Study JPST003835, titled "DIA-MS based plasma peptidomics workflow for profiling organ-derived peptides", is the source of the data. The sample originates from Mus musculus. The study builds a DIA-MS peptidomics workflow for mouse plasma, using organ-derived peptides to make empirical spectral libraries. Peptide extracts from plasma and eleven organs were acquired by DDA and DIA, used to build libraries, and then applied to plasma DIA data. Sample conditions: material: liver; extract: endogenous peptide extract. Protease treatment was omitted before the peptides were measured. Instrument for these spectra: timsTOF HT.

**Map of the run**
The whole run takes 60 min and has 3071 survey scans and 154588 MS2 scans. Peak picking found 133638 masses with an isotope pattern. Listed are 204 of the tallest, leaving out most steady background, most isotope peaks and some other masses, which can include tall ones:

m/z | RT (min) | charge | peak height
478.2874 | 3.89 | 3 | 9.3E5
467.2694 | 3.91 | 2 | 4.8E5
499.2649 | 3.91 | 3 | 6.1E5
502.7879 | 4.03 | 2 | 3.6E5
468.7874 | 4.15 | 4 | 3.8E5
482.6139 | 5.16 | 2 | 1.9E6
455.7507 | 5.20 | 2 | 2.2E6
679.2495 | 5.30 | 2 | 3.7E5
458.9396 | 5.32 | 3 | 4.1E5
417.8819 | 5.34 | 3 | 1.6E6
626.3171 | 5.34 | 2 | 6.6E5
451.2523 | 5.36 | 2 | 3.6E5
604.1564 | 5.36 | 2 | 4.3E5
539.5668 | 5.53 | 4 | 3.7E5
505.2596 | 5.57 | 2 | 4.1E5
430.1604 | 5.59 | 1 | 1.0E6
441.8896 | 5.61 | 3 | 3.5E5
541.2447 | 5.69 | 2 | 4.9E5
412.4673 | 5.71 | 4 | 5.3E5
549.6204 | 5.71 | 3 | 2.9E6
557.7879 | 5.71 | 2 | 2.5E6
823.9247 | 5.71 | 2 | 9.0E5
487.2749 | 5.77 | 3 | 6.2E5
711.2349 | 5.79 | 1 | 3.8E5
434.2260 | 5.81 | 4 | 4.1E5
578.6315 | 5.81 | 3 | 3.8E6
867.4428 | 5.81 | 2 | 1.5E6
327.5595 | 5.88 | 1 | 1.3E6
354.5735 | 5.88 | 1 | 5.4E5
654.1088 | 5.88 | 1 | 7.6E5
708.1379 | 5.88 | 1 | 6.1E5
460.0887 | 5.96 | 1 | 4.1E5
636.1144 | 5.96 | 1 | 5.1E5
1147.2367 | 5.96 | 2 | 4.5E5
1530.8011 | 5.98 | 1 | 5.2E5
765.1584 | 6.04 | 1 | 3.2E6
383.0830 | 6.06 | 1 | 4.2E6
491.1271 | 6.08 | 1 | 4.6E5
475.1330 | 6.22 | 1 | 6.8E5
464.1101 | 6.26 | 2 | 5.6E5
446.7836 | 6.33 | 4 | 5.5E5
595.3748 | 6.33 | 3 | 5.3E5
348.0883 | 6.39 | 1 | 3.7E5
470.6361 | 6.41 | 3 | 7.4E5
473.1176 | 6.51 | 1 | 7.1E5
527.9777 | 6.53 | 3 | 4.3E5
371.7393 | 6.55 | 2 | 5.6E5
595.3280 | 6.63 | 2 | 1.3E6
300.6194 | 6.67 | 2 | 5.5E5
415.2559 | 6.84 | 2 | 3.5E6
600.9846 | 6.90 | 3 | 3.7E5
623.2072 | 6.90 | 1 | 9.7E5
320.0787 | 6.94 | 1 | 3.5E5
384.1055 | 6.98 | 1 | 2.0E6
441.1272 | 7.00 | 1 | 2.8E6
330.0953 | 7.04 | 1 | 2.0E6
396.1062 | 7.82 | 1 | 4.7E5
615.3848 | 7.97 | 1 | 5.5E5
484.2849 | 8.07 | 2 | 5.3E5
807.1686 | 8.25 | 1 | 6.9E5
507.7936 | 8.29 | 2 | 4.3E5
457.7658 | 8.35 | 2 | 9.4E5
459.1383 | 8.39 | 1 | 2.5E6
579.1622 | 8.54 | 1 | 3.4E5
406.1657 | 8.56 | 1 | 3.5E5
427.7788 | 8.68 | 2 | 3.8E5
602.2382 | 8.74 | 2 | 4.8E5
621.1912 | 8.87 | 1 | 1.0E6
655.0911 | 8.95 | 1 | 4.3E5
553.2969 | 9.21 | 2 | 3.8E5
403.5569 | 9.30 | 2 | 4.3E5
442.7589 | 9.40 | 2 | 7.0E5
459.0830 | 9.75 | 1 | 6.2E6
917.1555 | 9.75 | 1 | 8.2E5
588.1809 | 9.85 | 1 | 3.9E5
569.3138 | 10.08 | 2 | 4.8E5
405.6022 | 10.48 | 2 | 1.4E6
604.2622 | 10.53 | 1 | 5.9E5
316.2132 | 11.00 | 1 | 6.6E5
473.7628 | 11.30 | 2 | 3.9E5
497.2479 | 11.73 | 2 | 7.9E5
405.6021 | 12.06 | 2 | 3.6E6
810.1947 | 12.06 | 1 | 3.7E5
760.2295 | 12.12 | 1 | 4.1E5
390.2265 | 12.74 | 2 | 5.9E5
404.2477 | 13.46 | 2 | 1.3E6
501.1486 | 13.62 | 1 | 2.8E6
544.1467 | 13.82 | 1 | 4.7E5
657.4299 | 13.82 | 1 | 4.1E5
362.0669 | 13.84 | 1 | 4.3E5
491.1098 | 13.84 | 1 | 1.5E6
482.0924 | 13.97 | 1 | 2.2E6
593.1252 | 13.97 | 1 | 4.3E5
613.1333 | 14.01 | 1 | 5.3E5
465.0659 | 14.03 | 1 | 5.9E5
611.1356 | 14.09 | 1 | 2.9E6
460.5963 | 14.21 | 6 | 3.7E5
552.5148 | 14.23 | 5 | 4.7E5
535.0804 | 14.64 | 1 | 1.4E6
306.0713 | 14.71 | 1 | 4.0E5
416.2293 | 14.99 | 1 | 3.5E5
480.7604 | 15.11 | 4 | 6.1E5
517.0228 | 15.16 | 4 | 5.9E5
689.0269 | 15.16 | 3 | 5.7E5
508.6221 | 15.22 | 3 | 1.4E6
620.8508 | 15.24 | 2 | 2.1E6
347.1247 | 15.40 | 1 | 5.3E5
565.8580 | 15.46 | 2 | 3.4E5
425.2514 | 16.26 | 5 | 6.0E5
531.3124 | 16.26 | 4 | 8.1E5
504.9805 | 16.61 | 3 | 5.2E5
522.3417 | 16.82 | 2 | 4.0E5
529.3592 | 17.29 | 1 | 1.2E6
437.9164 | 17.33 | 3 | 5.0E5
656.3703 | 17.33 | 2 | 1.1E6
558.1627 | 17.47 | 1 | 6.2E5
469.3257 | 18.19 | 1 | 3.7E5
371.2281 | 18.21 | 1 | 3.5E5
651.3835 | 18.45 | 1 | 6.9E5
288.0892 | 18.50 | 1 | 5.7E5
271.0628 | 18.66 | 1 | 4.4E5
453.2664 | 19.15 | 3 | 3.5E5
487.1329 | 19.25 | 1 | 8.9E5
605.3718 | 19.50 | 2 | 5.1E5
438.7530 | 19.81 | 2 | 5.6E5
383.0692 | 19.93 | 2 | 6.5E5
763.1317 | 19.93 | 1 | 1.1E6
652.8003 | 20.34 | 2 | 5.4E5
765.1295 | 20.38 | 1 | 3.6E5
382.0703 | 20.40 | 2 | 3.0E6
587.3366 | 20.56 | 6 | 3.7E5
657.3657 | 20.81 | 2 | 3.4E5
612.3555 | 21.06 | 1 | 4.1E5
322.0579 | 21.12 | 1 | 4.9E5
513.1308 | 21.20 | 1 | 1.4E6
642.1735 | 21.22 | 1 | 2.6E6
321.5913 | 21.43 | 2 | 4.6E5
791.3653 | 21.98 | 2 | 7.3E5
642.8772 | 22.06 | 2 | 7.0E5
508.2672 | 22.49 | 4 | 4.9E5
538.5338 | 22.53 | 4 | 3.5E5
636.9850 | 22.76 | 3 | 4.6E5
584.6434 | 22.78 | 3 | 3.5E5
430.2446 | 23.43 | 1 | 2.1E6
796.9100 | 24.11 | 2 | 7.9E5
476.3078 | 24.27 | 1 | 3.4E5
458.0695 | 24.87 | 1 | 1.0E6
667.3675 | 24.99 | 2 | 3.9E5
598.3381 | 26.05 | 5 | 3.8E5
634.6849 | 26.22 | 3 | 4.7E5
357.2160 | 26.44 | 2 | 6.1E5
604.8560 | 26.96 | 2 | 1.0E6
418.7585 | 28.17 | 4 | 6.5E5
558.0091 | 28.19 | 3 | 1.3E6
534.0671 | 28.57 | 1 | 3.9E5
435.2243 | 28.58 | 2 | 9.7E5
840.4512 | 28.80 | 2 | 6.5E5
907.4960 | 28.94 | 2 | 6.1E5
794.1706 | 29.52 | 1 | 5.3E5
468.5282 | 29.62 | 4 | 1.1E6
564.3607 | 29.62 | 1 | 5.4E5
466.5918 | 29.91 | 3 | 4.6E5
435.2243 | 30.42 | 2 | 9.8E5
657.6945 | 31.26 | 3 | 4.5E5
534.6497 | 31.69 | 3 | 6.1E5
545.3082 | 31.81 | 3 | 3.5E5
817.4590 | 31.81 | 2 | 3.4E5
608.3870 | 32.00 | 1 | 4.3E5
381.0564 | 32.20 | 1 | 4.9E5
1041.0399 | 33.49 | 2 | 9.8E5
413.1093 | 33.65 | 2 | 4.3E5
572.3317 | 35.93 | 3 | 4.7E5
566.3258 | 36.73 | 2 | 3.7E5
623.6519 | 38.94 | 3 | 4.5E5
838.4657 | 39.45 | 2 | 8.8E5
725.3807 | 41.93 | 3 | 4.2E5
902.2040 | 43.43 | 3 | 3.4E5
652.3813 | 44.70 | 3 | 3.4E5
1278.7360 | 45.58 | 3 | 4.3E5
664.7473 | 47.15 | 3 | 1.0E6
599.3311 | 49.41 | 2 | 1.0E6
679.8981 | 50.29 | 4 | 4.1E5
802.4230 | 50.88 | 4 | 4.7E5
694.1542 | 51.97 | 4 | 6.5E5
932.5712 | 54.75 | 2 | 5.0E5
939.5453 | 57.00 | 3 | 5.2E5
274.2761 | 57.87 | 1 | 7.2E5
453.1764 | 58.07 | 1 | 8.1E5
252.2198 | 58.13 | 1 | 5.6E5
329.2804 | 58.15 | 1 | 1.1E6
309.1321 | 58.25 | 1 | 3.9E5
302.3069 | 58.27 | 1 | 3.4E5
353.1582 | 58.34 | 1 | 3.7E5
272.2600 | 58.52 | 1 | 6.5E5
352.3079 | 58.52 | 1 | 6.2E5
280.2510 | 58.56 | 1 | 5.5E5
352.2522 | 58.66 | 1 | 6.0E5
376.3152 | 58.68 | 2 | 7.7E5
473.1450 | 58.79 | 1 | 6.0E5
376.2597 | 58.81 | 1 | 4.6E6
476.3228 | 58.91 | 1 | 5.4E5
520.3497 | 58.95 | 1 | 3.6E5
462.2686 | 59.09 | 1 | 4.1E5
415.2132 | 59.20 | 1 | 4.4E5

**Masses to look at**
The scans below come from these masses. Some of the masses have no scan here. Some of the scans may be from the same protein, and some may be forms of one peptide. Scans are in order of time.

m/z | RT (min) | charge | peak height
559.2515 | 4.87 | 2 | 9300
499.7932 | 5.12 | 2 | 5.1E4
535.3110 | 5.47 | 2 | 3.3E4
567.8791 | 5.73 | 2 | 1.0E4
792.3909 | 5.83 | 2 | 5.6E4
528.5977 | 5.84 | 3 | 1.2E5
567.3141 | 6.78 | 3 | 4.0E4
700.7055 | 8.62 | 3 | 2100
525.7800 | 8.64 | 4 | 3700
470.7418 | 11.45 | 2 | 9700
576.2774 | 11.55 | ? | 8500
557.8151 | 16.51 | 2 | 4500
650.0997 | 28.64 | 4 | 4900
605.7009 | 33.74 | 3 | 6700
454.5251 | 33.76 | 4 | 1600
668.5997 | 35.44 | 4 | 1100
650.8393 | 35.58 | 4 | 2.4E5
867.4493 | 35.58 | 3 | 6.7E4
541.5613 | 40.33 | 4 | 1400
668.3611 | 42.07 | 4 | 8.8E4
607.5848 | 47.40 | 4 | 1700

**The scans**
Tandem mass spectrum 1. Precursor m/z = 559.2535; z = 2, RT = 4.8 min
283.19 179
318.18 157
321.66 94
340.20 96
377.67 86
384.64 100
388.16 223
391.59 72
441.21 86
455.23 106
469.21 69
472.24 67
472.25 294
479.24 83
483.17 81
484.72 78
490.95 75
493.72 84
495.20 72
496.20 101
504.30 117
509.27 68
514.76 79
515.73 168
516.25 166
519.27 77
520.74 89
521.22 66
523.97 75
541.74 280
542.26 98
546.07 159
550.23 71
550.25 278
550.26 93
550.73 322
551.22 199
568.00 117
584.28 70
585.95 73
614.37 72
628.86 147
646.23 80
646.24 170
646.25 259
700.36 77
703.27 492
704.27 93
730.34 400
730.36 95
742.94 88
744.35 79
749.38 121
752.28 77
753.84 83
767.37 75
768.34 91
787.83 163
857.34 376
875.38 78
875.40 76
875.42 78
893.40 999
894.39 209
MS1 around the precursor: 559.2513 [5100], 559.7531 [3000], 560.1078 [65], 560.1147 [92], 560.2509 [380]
Best hit: SHYEEGPGKN (almost certain, 99%)
Protein: Cytochrome c oxidase subunit 7C, mitochondrial (Cox7c, P17665)
Assignments:
893.40,y8
703.27,b6
730.34,y7
857.34,b8
550.73,precursor-NH3^2
472.25,y5
550.25,precursor-H2O^2
646.25,b5
388.16,b3
515.73,y9^2
318.18,y3
455.23,y5-NH3
340.20,internal-GPGK
875.38,y8-H2O

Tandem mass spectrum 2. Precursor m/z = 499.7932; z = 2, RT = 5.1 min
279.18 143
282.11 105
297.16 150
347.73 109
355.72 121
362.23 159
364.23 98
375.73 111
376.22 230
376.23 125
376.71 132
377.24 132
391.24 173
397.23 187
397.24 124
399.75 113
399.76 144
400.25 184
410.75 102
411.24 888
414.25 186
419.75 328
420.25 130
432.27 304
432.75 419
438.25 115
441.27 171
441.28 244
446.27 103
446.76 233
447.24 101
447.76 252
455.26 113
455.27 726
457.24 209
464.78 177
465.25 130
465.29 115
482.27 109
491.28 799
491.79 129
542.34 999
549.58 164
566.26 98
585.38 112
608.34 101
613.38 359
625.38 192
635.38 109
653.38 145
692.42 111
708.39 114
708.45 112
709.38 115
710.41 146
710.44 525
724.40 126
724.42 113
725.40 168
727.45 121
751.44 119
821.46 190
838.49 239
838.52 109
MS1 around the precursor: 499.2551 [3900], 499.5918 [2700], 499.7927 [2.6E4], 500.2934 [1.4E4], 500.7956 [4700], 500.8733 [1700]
Best hit: ISRGKPAQAA (almost certain, 99%)
Protein: 17-beta-hydroxysteroid dehydrogenase type 6 (Hsd17b6, Q9R092)
Assignments:
542.34,b5
411.24,b8-NH3^2
491.28,precursor-NH3^2
455.27,b9^2
710.44,b7
419.75,b8^2
838.49,b8
446.76,b9-NH3^2
457.24,y5
821.46,b8-NH3
414.25,b4
297.16,internal-PAQ
355.72,b7^2
692.42,b7-H2O
446.27,b9-H2O^2
410.75,b8-H2O^2

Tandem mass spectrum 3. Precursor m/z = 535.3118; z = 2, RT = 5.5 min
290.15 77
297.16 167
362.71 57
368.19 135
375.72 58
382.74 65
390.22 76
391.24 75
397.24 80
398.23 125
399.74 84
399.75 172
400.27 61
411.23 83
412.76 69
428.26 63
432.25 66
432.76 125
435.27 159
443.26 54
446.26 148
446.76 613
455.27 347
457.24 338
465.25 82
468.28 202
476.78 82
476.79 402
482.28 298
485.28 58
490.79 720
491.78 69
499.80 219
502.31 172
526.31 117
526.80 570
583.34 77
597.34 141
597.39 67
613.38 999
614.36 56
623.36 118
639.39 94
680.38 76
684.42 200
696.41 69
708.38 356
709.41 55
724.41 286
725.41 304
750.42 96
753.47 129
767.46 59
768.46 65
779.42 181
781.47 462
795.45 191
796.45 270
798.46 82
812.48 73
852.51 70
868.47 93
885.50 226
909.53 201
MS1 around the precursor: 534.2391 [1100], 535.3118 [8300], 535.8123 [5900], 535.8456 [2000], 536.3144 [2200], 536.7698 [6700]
Compared with scan 2, the neutral mass is about 71.04 Da heavier. Shared peaks include scan 2's y5. Moved by the same mass, divided by the ion's charge: scan 2's b4 to 485.28 (b5 here), b5 to 613.38 (b6 here), b7 to 781.47 (b8 here), b7^2 to 391.24 (b8^2 here), b8 to 909.53 (b9 here).
Best hit: AISRGKPAQAA (almost certain, 99%)
Protein: 17-beta-hydroxysteroid dehydrogenase type 6 (Hsd17b6, Q9R092)
Assignments:
613.38,b6
490.79,b10^2
446.76,b9-NH3^2
526.80,precursor-NH3^2
781.47,b8
455.27,b9^2
457.24,y5
482.28,b10-NH3^2
885.50,y9
499.80,y10^2
909.53,b9
297.16,internal-PAQ
446.26,b9-H2O^2
368.19,internal-PAQA
753.47,a8
526.31,precursor-H2O^2
868.47,y9-NH3
399.74,y8^2
411.23,b4-NH3
798.46,y8
391.24,b8^2
428.26,b4
400.27,a4
485.28,b5
443.26,y9^2

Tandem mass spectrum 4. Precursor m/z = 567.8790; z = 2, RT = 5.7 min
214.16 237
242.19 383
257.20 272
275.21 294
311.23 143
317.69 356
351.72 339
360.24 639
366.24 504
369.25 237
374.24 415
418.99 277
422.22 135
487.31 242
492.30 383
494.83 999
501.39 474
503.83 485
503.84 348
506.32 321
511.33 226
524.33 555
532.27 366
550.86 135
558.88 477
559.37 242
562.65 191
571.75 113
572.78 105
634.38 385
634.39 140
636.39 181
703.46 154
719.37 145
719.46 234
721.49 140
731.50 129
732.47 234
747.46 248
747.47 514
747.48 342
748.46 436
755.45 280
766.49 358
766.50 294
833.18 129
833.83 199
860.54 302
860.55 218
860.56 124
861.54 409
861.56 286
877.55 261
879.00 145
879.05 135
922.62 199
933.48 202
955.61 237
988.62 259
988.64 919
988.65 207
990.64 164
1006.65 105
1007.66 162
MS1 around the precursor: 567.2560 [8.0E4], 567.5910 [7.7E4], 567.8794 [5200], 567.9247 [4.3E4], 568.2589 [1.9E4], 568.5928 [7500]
Best hit: IVRHQLLKK (almost certain, 99%)
Protein: Cytochrome c oxidase subunit 7C, mitochondrial (Cox7c, P17665)
Assignments:
494.83,b8^2
988.64,b8
558.88,precursor-H2O^2
634.38,b5
766.49,y6
317.69,b5^2
506.32,b4
275.21,y2
747.46,b6
559.37,precursor-NH3^2
369.25,b3
719.46,a6
511.33,y8^2
860.55,b7

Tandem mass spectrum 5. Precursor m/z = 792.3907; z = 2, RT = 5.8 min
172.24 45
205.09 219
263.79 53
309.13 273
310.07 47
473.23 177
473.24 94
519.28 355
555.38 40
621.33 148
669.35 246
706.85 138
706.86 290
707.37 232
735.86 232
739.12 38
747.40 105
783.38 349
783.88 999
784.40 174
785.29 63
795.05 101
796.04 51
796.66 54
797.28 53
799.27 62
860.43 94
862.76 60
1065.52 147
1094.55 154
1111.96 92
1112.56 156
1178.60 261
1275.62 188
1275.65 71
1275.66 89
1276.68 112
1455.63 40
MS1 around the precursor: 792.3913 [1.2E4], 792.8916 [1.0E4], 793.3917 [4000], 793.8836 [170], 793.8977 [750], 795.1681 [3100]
Best hit: NGHPILNNNHPKND (highly likely, 90%)
Protein: Ceramide synthase 2 (Cers2, Q924Z4)
Assignments:
783.88,precursor-NH3^2
519.28,b5
783.38,precursor-H2O^2
309.13,b3
1178.60,y10
473.23,y4
1065.52,y9
706.85,y12^2
860.43,b8
1275.65,y11

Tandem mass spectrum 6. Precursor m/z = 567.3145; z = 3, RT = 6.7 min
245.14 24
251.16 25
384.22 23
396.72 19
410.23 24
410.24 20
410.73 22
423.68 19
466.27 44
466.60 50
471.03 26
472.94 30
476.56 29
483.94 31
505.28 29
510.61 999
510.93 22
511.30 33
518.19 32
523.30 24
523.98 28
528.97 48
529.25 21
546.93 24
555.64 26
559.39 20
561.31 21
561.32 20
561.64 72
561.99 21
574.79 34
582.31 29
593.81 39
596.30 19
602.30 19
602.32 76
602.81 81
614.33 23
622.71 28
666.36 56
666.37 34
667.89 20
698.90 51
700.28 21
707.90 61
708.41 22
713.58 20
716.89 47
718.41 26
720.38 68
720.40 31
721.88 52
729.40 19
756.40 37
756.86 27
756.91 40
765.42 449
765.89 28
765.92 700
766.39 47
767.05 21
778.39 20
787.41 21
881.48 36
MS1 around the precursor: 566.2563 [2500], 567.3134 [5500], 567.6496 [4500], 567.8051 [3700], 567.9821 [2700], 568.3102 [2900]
Best hit: GLPTKGPTEVSDKKKD (highly likely, 90%)
Protein: UPF0729 protein C18orf32 homolog (Q91WE4)
Assignments:
510.61,y14^3
765.92,y14^2 13C
765.42,y14^2
602.81,y11^2 13C
602.32,y11^2
561.64,precursor-NH3^3
720.38,y6
666.36,y12^2
716.89,y13^2
756.91,y14-H2O^2 13C
593.81,y11-NH3^2
756.40,y14-H2O^2
881.48,b9
410.23,y7^2
384.22,internal-PTKG
561.31,precursor-H2O^3

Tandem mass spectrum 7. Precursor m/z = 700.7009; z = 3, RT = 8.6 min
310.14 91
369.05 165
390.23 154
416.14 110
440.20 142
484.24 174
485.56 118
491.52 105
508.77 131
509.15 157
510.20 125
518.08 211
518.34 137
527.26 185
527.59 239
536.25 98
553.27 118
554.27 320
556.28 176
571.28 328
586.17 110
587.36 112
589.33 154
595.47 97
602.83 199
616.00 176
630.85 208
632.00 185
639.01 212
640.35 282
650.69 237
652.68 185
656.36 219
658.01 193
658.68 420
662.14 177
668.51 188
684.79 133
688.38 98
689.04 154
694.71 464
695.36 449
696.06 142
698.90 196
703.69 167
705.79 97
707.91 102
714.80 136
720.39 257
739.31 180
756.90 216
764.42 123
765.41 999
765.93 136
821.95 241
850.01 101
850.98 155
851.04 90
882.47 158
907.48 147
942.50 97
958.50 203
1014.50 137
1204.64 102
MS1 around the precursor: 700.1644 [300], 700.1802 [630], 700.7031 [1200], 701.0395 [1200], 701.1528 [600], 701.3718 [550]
Best hit: GAGTNGLPTKGPTEVSDKKKD (highly likely, 90%)
Protein: UPF0729 protein C18orf32 homolog (Q91WE4)
Assignments:
765.41,y14^2
694.71,precursor-H2O^3
571.28,b7
554.27,b7-NH3
720.39,y6
821.95,y15^2
756.90,y14-NH3^2
639.01,y18^3
658.01,y19^3
390.23,y3
907.48,y17^2
440.20,b6-H2O
518.34,y4
553.27,b7-H2O

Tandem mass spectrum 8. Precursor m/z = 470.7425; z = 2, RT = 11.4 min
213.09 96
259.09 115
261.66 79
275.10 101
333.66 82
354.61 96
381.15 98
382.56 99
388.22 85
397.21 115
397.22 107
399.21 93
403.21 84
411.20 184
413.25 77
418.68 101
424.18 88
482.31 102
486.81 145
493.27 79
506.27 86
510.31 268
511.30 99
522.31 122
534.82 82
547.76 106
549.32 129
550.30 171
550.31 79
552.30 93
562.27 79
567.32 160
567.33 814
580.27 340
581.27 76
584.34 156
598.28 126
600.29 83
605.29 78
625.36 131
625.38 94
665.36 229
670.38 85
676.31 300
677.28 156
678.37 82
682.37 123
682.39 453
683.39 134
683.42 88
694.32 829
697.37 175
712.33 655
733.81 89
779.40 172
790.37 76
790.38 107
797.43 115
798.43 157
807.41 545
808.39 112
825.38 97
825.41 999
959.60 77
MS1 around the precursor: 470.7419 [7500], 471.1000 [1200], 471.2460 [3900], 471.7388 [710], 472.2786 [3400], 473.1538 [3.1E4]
Best hit: EEGPGKNLP (highly likely, 95%)
Protein: Cytochrome c oxidase subunit 7C, mitochondrial (Cox7c, P17665)
Assignments:
825.41,b8
694.32,b7-H2O
712.33,b7
807.41,b8-H2O
682.39,y7
580.27,b6-H2O
510.31,internal-PGKNL
665.36,y7-NH3
625.36,y6
598.28,b6
259.09,b2
397.21,y8-H2O^2
808.39,b8-NH3
397.22,internal-PGKN
413.25,internal-GKNL

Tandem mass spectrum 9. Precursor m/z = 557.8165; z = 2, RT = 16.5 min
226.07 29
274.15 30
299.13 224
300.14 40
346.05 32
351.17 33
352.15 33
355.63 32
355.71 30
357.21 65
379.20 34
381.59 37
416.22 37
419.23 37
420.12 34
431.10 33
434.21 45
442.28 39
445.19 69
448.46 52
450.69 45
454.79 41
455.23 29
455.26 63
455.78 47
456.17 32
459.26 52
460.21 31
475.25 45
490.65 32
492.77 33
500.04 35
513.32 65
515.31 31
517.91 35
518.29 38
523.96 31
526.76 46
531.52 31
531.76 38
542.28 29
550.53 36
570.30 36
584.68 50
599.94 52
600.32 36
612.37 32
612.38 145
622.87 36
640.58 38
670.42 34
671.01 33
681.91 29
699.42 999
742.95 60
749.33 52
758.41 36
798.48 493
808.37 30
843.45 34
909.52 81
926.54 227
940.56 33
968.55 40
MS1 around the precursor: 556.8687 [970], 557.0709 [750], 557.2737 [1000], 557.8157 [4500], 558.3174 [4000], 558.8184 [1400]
Best hit: STQVSVRPLQ (almost certain, 99%)
Protein: Dolichyl-diphosphooligosaccharide--protein glycosyltransferase 48 kDa subunit (Ddost, O54734)
Assignments:
699.42,y6
798.48,y7
926.54,y8
299.13,b3-H2O
612.38,y5
909.52,y8-NH3
513.32,y4
357.21,y3
455.26,y8-NH3^2
968.55,b9
442.28,internal-VSVR
419.23,b8-H2O^2
758.41,b7
940.56,a9

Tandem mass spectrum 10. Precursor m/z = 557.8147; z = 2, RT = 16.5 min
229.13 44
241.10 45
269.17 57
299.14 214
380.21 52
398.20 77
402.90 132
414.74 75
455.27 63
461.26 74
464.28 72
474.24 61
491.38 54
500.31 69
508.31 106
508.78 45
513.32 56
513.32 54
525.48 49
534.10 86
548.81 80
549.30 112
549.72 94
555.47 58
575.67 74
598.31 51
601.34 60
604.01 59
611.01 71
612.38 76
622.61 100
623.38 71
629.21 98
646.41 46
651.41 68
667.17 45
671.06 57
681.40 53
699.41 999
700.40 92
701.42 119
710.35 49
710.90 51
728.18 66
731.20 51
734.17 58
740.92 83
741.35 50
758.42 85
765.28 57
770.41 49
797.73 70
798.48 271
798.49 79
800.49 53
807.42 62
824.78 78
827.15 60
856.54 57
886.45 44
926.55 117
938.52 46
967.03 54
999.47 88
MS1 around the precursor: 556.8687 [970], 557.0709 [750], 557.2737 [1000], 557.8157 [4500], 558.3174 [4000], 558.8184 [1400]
Same precursor as scan 9 and at about the same time. The peaks in common include scan 9's b7, y4, y5, y6, y7 and y8.
Best hit: STQVSVRPLQ (almost certain, 99%)
Protein: Dolichyl-diphosphooligosaccharide--protein glycosyltransferase 48 kDa subunit (Ddost, O54734)
Assignments:
699.41,y6
798.48,y7
299.14,b3-H2O
926.55,y8
549.30,precursor-NH3^2
758.42,b7
548.81,precursor-H2O^2
398.20,b4-H2O
612.38,y5
513.32,y4
681.40,y6-H2O

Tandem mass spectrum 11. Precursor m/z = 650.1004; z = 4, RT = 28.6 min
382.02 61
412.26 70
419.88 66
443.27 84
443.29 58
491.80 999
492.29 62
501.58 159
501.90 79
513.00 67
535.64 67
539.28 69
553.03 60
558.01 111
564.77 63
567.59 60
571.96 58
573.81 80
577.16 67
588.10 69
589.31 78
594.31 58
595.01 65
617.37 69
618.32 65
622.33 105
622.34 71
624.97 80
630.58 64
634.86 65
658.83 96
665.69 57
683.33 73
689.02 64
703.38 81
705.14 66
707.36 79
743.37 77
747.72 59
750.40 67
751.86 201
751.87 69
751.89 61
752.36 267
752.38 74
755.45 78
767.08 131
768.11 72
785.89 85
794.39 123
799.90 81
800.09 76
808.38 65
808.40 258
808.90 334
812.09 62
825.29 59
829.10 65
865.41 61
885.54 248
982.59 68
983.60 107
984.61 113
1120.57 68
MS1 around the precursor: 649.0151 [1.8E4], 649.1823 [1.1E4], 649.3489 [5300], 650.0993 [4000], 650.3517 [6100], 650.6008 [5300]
Best hit: (+42.01)-ASVSTHGNQEKSPHLPPLSKQSLL (about even, 60%)
Protein: OCIA domain-containing protein 2 (Ociad2, Q9D8W7), if the peptide is right
Assignments:
491.80,y9^2
808.90,b15^2 13C
752.36,b14^2 13C
808.40,b15^2
885.54,y8
751.86,b14^2
501.58,b14^3
443.27,y8^2
683.33,b13^2
982.59,y9

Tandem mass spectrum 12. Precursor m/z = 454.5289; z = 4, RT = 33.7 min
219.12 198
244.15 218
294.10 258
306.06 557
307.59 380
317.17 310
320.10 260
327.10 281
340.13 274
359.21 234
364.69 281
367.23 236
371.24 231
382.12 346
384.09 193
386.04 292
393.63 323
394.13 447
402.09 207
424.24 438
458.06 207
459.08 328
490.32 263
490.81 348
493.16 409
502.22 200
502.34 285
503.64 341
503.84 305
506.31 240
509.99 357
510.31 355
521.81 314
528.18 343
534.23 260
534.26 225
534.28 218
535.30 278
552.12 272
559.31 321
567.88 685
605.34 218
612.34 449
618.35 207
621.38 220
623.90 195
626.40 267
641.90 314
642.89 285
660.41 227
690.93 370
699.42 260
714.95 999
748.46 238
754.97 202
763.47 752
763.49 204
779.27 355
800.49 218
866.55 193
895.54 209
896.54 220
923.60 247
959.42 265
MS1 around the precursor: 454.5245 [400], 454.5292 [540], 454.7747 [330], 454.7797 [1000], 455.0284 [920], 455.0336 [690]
Best hit: FAAPFFIVRHQLLKK (highly likely, 90%)
Protein: Cytochrome c oxidase subunit 7C, mitochondrial (Cox7c, P17665)
Assignments:
714.95,y11^2
763.47,y12^2
567.88,y9^2
534.26,b5
754.97,y12-NH3^2
219.12,b2

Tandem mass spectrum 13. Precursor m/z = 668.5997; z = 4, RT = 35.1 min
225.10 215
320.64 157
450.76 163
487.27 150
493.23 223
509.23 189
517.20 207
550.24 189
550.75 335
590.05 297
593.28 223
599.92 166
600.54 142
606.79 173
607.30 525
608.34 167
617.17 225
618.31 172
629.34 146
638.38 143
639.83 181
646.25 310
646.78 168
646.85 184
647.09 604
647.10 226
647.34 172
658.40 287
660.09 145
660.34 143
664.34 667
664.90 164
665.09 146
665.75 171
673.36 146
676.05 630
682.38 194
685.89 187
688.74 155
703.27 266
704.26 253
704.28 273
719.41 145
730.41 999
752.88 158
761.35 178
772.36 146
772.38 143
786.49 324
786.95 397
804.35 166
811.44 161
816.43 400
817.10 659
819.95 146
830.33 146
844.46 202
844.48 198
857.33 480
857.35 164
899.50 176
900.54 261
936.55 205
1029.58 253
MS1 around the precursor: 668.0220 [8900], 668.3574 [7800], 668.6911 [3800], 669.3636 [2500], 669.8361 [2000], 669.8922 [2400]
Compared with scan 1, the neutral mass is about 1553.88 Da heavier. Recurring here: scan 1's b5, b6 and b8.
Best hit: SHYEEGPGKNLPFSVENKWRLLA (almost certain, 99%)
Protein: Cytochrome c oxidase subunit 7C, mitochondrial (Cox7c, P17665)
Assignments:
730.41,y12^2
664.34,precursor-NH3^4
676.05,y18^3
816.43,y21^3
786.95,y13^2
786.49,y6
646.25,b5
658.40,y5
703.27,b6
900.54,y7
1029.58,y8
225.10,b2
517.20,b4
550.24,b10^2
899.50,y15-NH3^2
606.79,b11^2
608.34,y10^2
857.35,b8
487.27,y12^3
673.36,y11-NH3^2
772.36,b14^2

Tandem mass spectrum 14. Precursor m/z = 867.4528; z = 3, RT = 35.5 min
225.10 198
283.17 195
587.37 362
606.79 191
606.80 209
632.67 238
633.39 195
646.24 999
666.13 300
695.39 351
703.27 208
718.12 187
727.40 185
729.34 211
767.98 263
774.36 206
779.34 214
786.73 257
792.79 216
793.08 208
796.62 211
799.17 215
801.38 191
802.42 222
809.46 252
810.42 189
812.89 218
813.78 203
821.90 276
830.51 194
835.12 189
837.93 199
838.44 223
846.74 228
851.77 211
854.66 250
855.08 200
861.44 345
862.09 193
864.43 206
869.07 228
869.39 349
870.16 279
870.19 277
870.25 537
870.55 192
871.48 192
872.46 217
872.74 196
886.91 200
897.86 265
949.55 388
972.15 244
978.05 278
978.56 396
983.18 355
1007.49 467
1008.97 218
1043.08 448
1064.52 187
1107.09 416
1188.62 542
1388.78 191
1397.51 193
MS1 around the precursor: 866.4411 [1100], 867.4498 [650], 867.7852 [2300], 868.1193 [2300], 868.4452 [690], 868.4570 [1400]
Compared with scan 13, this peptide measures about 71.03 Da lighter. Recurring here: scan 13's b5, b6 and b11^2. Shifted by that mass: that scan's y5 to 587.37 (y4 here).
Best hit: SHYEEGPGKNLPFSVENKWRLL (highly likely, 90%)
Protein: Cytochrome c oxidase subunit 7C, mitochondrial (Cox7c, P17665)
Assignments:
646.24,b5
1188.62,y20^2
1007.49,b18^2
1107.09,y19^2
949.55,y16^2
587.37,y4
861.44,precursor-H2O^3
978.05,y17^2
821.90,b15^2
838.44,y21^3
812.89,b15-H2O^2
703.27,b6
606.79,b11^2
1388.78,y11

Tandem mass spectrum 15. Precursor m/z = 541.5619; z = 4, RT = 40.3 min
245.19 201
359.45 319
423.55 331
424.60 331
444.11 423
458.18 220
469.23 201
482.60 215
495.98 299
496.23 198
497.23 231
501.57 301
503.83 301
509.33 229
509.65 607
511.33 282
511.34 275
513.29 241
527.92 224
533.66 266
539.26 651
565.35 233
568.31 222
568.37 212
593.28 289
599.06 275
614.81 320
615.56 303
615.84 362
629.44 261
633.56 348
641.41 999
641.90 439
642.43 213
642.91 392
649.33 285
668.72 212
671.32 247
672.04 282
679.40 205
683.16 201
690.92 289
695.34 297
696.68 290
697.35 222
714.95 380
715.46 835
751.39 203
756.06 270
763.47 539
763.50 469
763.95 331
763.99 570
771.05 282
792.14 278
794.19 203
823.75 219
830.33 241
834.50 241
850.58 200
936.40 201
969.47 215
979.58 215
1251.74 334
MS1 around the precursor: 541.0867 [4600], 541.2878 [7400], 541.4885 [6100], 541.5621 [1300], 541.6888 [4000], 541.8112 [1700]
Best hit: FGSGFAAPFFIVRHQLLKK (highly likely, 90%)
Protein: Cytochrome c oxidase subunit 7C, mitochondrial (Cox7c, P17665)
Assignments:
641.41,y10^2
763.47,y12^2
714.95,y11^2
511.34,y8^2
629.44,y5
834.50,y14^2
509.33,y12^3
496.23,b5

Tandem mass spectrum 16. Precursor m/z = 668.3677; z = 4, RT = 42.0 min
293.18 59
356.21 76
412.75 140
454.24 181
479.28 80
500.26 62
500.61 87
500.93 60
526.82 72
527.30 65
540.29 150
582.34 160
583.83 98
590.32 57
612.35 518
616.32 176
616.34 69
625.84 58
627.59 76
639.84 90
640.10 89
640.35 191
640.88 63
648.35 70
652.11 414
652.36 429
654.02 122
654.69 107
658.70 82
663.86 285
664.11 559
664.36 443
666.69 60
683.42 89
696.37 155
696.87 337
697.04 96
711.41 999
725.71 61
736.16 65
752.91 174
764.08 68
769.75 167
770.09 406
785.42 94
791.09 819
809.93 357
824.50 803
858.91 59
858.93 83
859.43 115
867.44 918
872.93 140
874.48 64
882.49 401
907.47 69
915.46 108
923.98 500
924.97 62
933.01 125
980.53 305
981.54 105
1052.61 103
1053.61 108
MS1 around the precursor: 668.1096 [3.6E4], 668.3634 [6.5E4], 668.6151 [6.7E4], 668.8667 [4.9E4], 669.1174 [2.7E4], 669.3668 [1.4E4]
Best hit: SGPRTLVLLDNLNVRDTHSLFFR (highly likely, 90%)
Protein: Dolichyl-diphosphooligosaccharide--protein glycosyltransferase 48 kDa subunit (Ddost, O54734)
Assignments:
711.41,b7
867.44,y14^2
824.50,b8
664.11,precursor-NH3^4
612.35,b6
923.98,y15^2
664.36,precursor-NH3^4 13C
882.49,b16^2
809.93,y13^2
980.53,y16^2
663.86,precursor-H2O^4
454.24,y7^2
616.32,y15^3
752.91,y12^2
582.34,y4
696.37,y11^2
540.29,y13^3
412.75,b8^2
933.01,b17^2
654.02,y16^3
859.43,y14-NH3^2 13C
1053.61,b10 13C
915.46,y15-NH3^2
1052.61,b10
583.83,b11^2
697.04,b19^3
683.42,a7
858.93,y14-NH3^2
356.21,b7^2
907.47,y7

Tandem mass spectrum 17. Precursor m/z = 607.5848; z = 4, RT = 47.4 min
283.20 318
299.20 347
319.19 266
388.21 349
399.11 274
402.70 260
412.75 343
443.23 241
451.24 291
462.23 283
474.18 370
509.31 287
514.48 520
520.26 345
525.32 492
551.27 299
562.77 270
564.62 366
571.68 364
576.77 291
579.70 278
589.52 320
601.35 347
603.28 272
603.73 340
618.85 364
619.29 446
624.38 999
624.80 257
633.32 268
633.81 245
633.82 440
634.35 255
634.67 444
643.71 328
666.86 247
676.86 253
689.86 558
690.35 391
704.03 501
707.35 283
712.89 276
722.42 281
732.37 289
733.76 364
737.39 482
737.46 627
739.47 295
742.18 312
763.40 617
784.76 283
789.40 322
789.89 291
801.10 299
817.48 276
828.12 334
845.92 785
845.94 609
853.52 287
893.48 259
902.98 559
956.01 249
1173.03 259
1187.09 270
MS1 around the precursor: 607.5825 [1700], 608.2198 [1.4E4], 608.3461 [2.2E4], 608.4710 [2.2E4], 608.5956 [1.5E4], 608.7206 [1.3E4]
Best hit: GPRTLVLLDNLNVRDTHSLFF (about even, 60%)
Protein: Dolichyl-diphosphooligosaccharide--protein glycosyltransferase 48 kDa subunit (Ddost, O54734), if the peptide is right
Assignments:
624.38,b6
737.46,b7
845.94,y14^2
525.32,b5
789.40,y13^2
893.48,y15-H2O^2

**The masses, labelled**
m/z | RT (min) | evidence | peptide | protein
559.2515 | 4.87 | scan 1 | SHYEEGPGKN | Cox7c
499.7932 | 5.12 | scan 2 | ISRGKPAQAA | Hsd17b6
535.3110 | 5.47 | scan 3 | AISRGKPAQAA | Hsd17b6
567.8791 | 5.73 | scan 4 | IVRHQLLKK | Cox7c
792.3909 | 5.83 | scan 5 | NGHPILNNNHPKND | Cers2
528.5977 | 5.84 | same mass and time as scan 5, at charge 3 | NGHPILNNNHPKND | Cers2
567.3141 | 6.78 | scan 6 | GLPTKGPTEVSDKKKD | UPF0729 protein C18orf32 homolog (Q91WE4)
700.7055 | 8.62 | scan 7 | GAGTNGLPTKGPTEVSDKKKD | UPF0729 protein C18orf32 homolog (Q91WE4)
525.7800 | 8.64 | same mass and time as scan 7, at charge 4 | GAGTNGLPTKGPTEVSDKKKD | UPF0729 protein C18orf32 homolog (Q91WE4)
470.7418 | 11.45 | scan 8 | EEGPGKNLP | Cox7c
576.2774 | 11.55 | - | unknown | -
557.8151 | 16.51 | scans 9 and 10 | STQVSVRPLQ | Ddost
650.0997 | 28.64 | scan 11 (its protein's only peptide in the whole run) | (+42.01)-ASVSTHGNQEKSPHLPPLSKQSLL (uncertain) | Ociad2, if the peptide is right (rests on one peptide)
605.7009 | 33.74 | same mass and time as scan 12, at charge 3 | FAAPFFIVRHQLLKK | Cox7c
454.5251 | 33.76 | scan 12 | FAAPFFIVRHQLLKK | Cox7c
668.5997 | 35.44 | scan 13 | SHYEEGPGKNLPFSVENKWRLLA | Cox7c
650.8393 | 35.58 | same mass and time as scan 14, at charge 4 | SHYEEGPGKNLPFSVENKWRLL | Cox7c
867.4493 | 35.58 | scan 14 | SHYEEGPGKNLPFSVENKWRLL | Cox7c
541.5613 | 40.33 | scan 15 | FGSGFAAPFFIVRHQLLKK | Cox7c
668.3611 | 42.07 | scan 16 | SGPRTLVLLDNLNVRDTHSLFFR | Ddost
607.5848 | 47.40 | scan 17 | GPRTLVLLDNLNVRDTHSLFF (uncertain) | Ddost, if the peptide is right

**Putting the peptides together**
- Scans 1, 4, 8, 12, 13, 14 and 15: 7 peptides of Cytochrome c oxidase subunit 7C, mitochondrial (Cox7c, P17665). These scans cover residues 17-39 and 45-63 of its 63 residues.
- Scans 2 and 3: 2 peptides of 17-beta-hydroxysteroid dehydrogenase type 6 (Hsd17b6, Q9R092). These scans cover residues 307-317 of its 317 residues.
- Scans 6 and 7: 2 peptides of UPF0729 protein C18orf32 homolog (Q91WE4). These scans cover residues 52-72 of its 72 residues.
- Scans 9, 10 and 16: 2 peptides of Dolichyl-diphosphooligosaccharide--protein glycosyltransferase 48 kDa subunit (Ddost, O54734). These scans cover residues 28-50 and 390-399 of its 441 residues. Scan 17 may belong here too.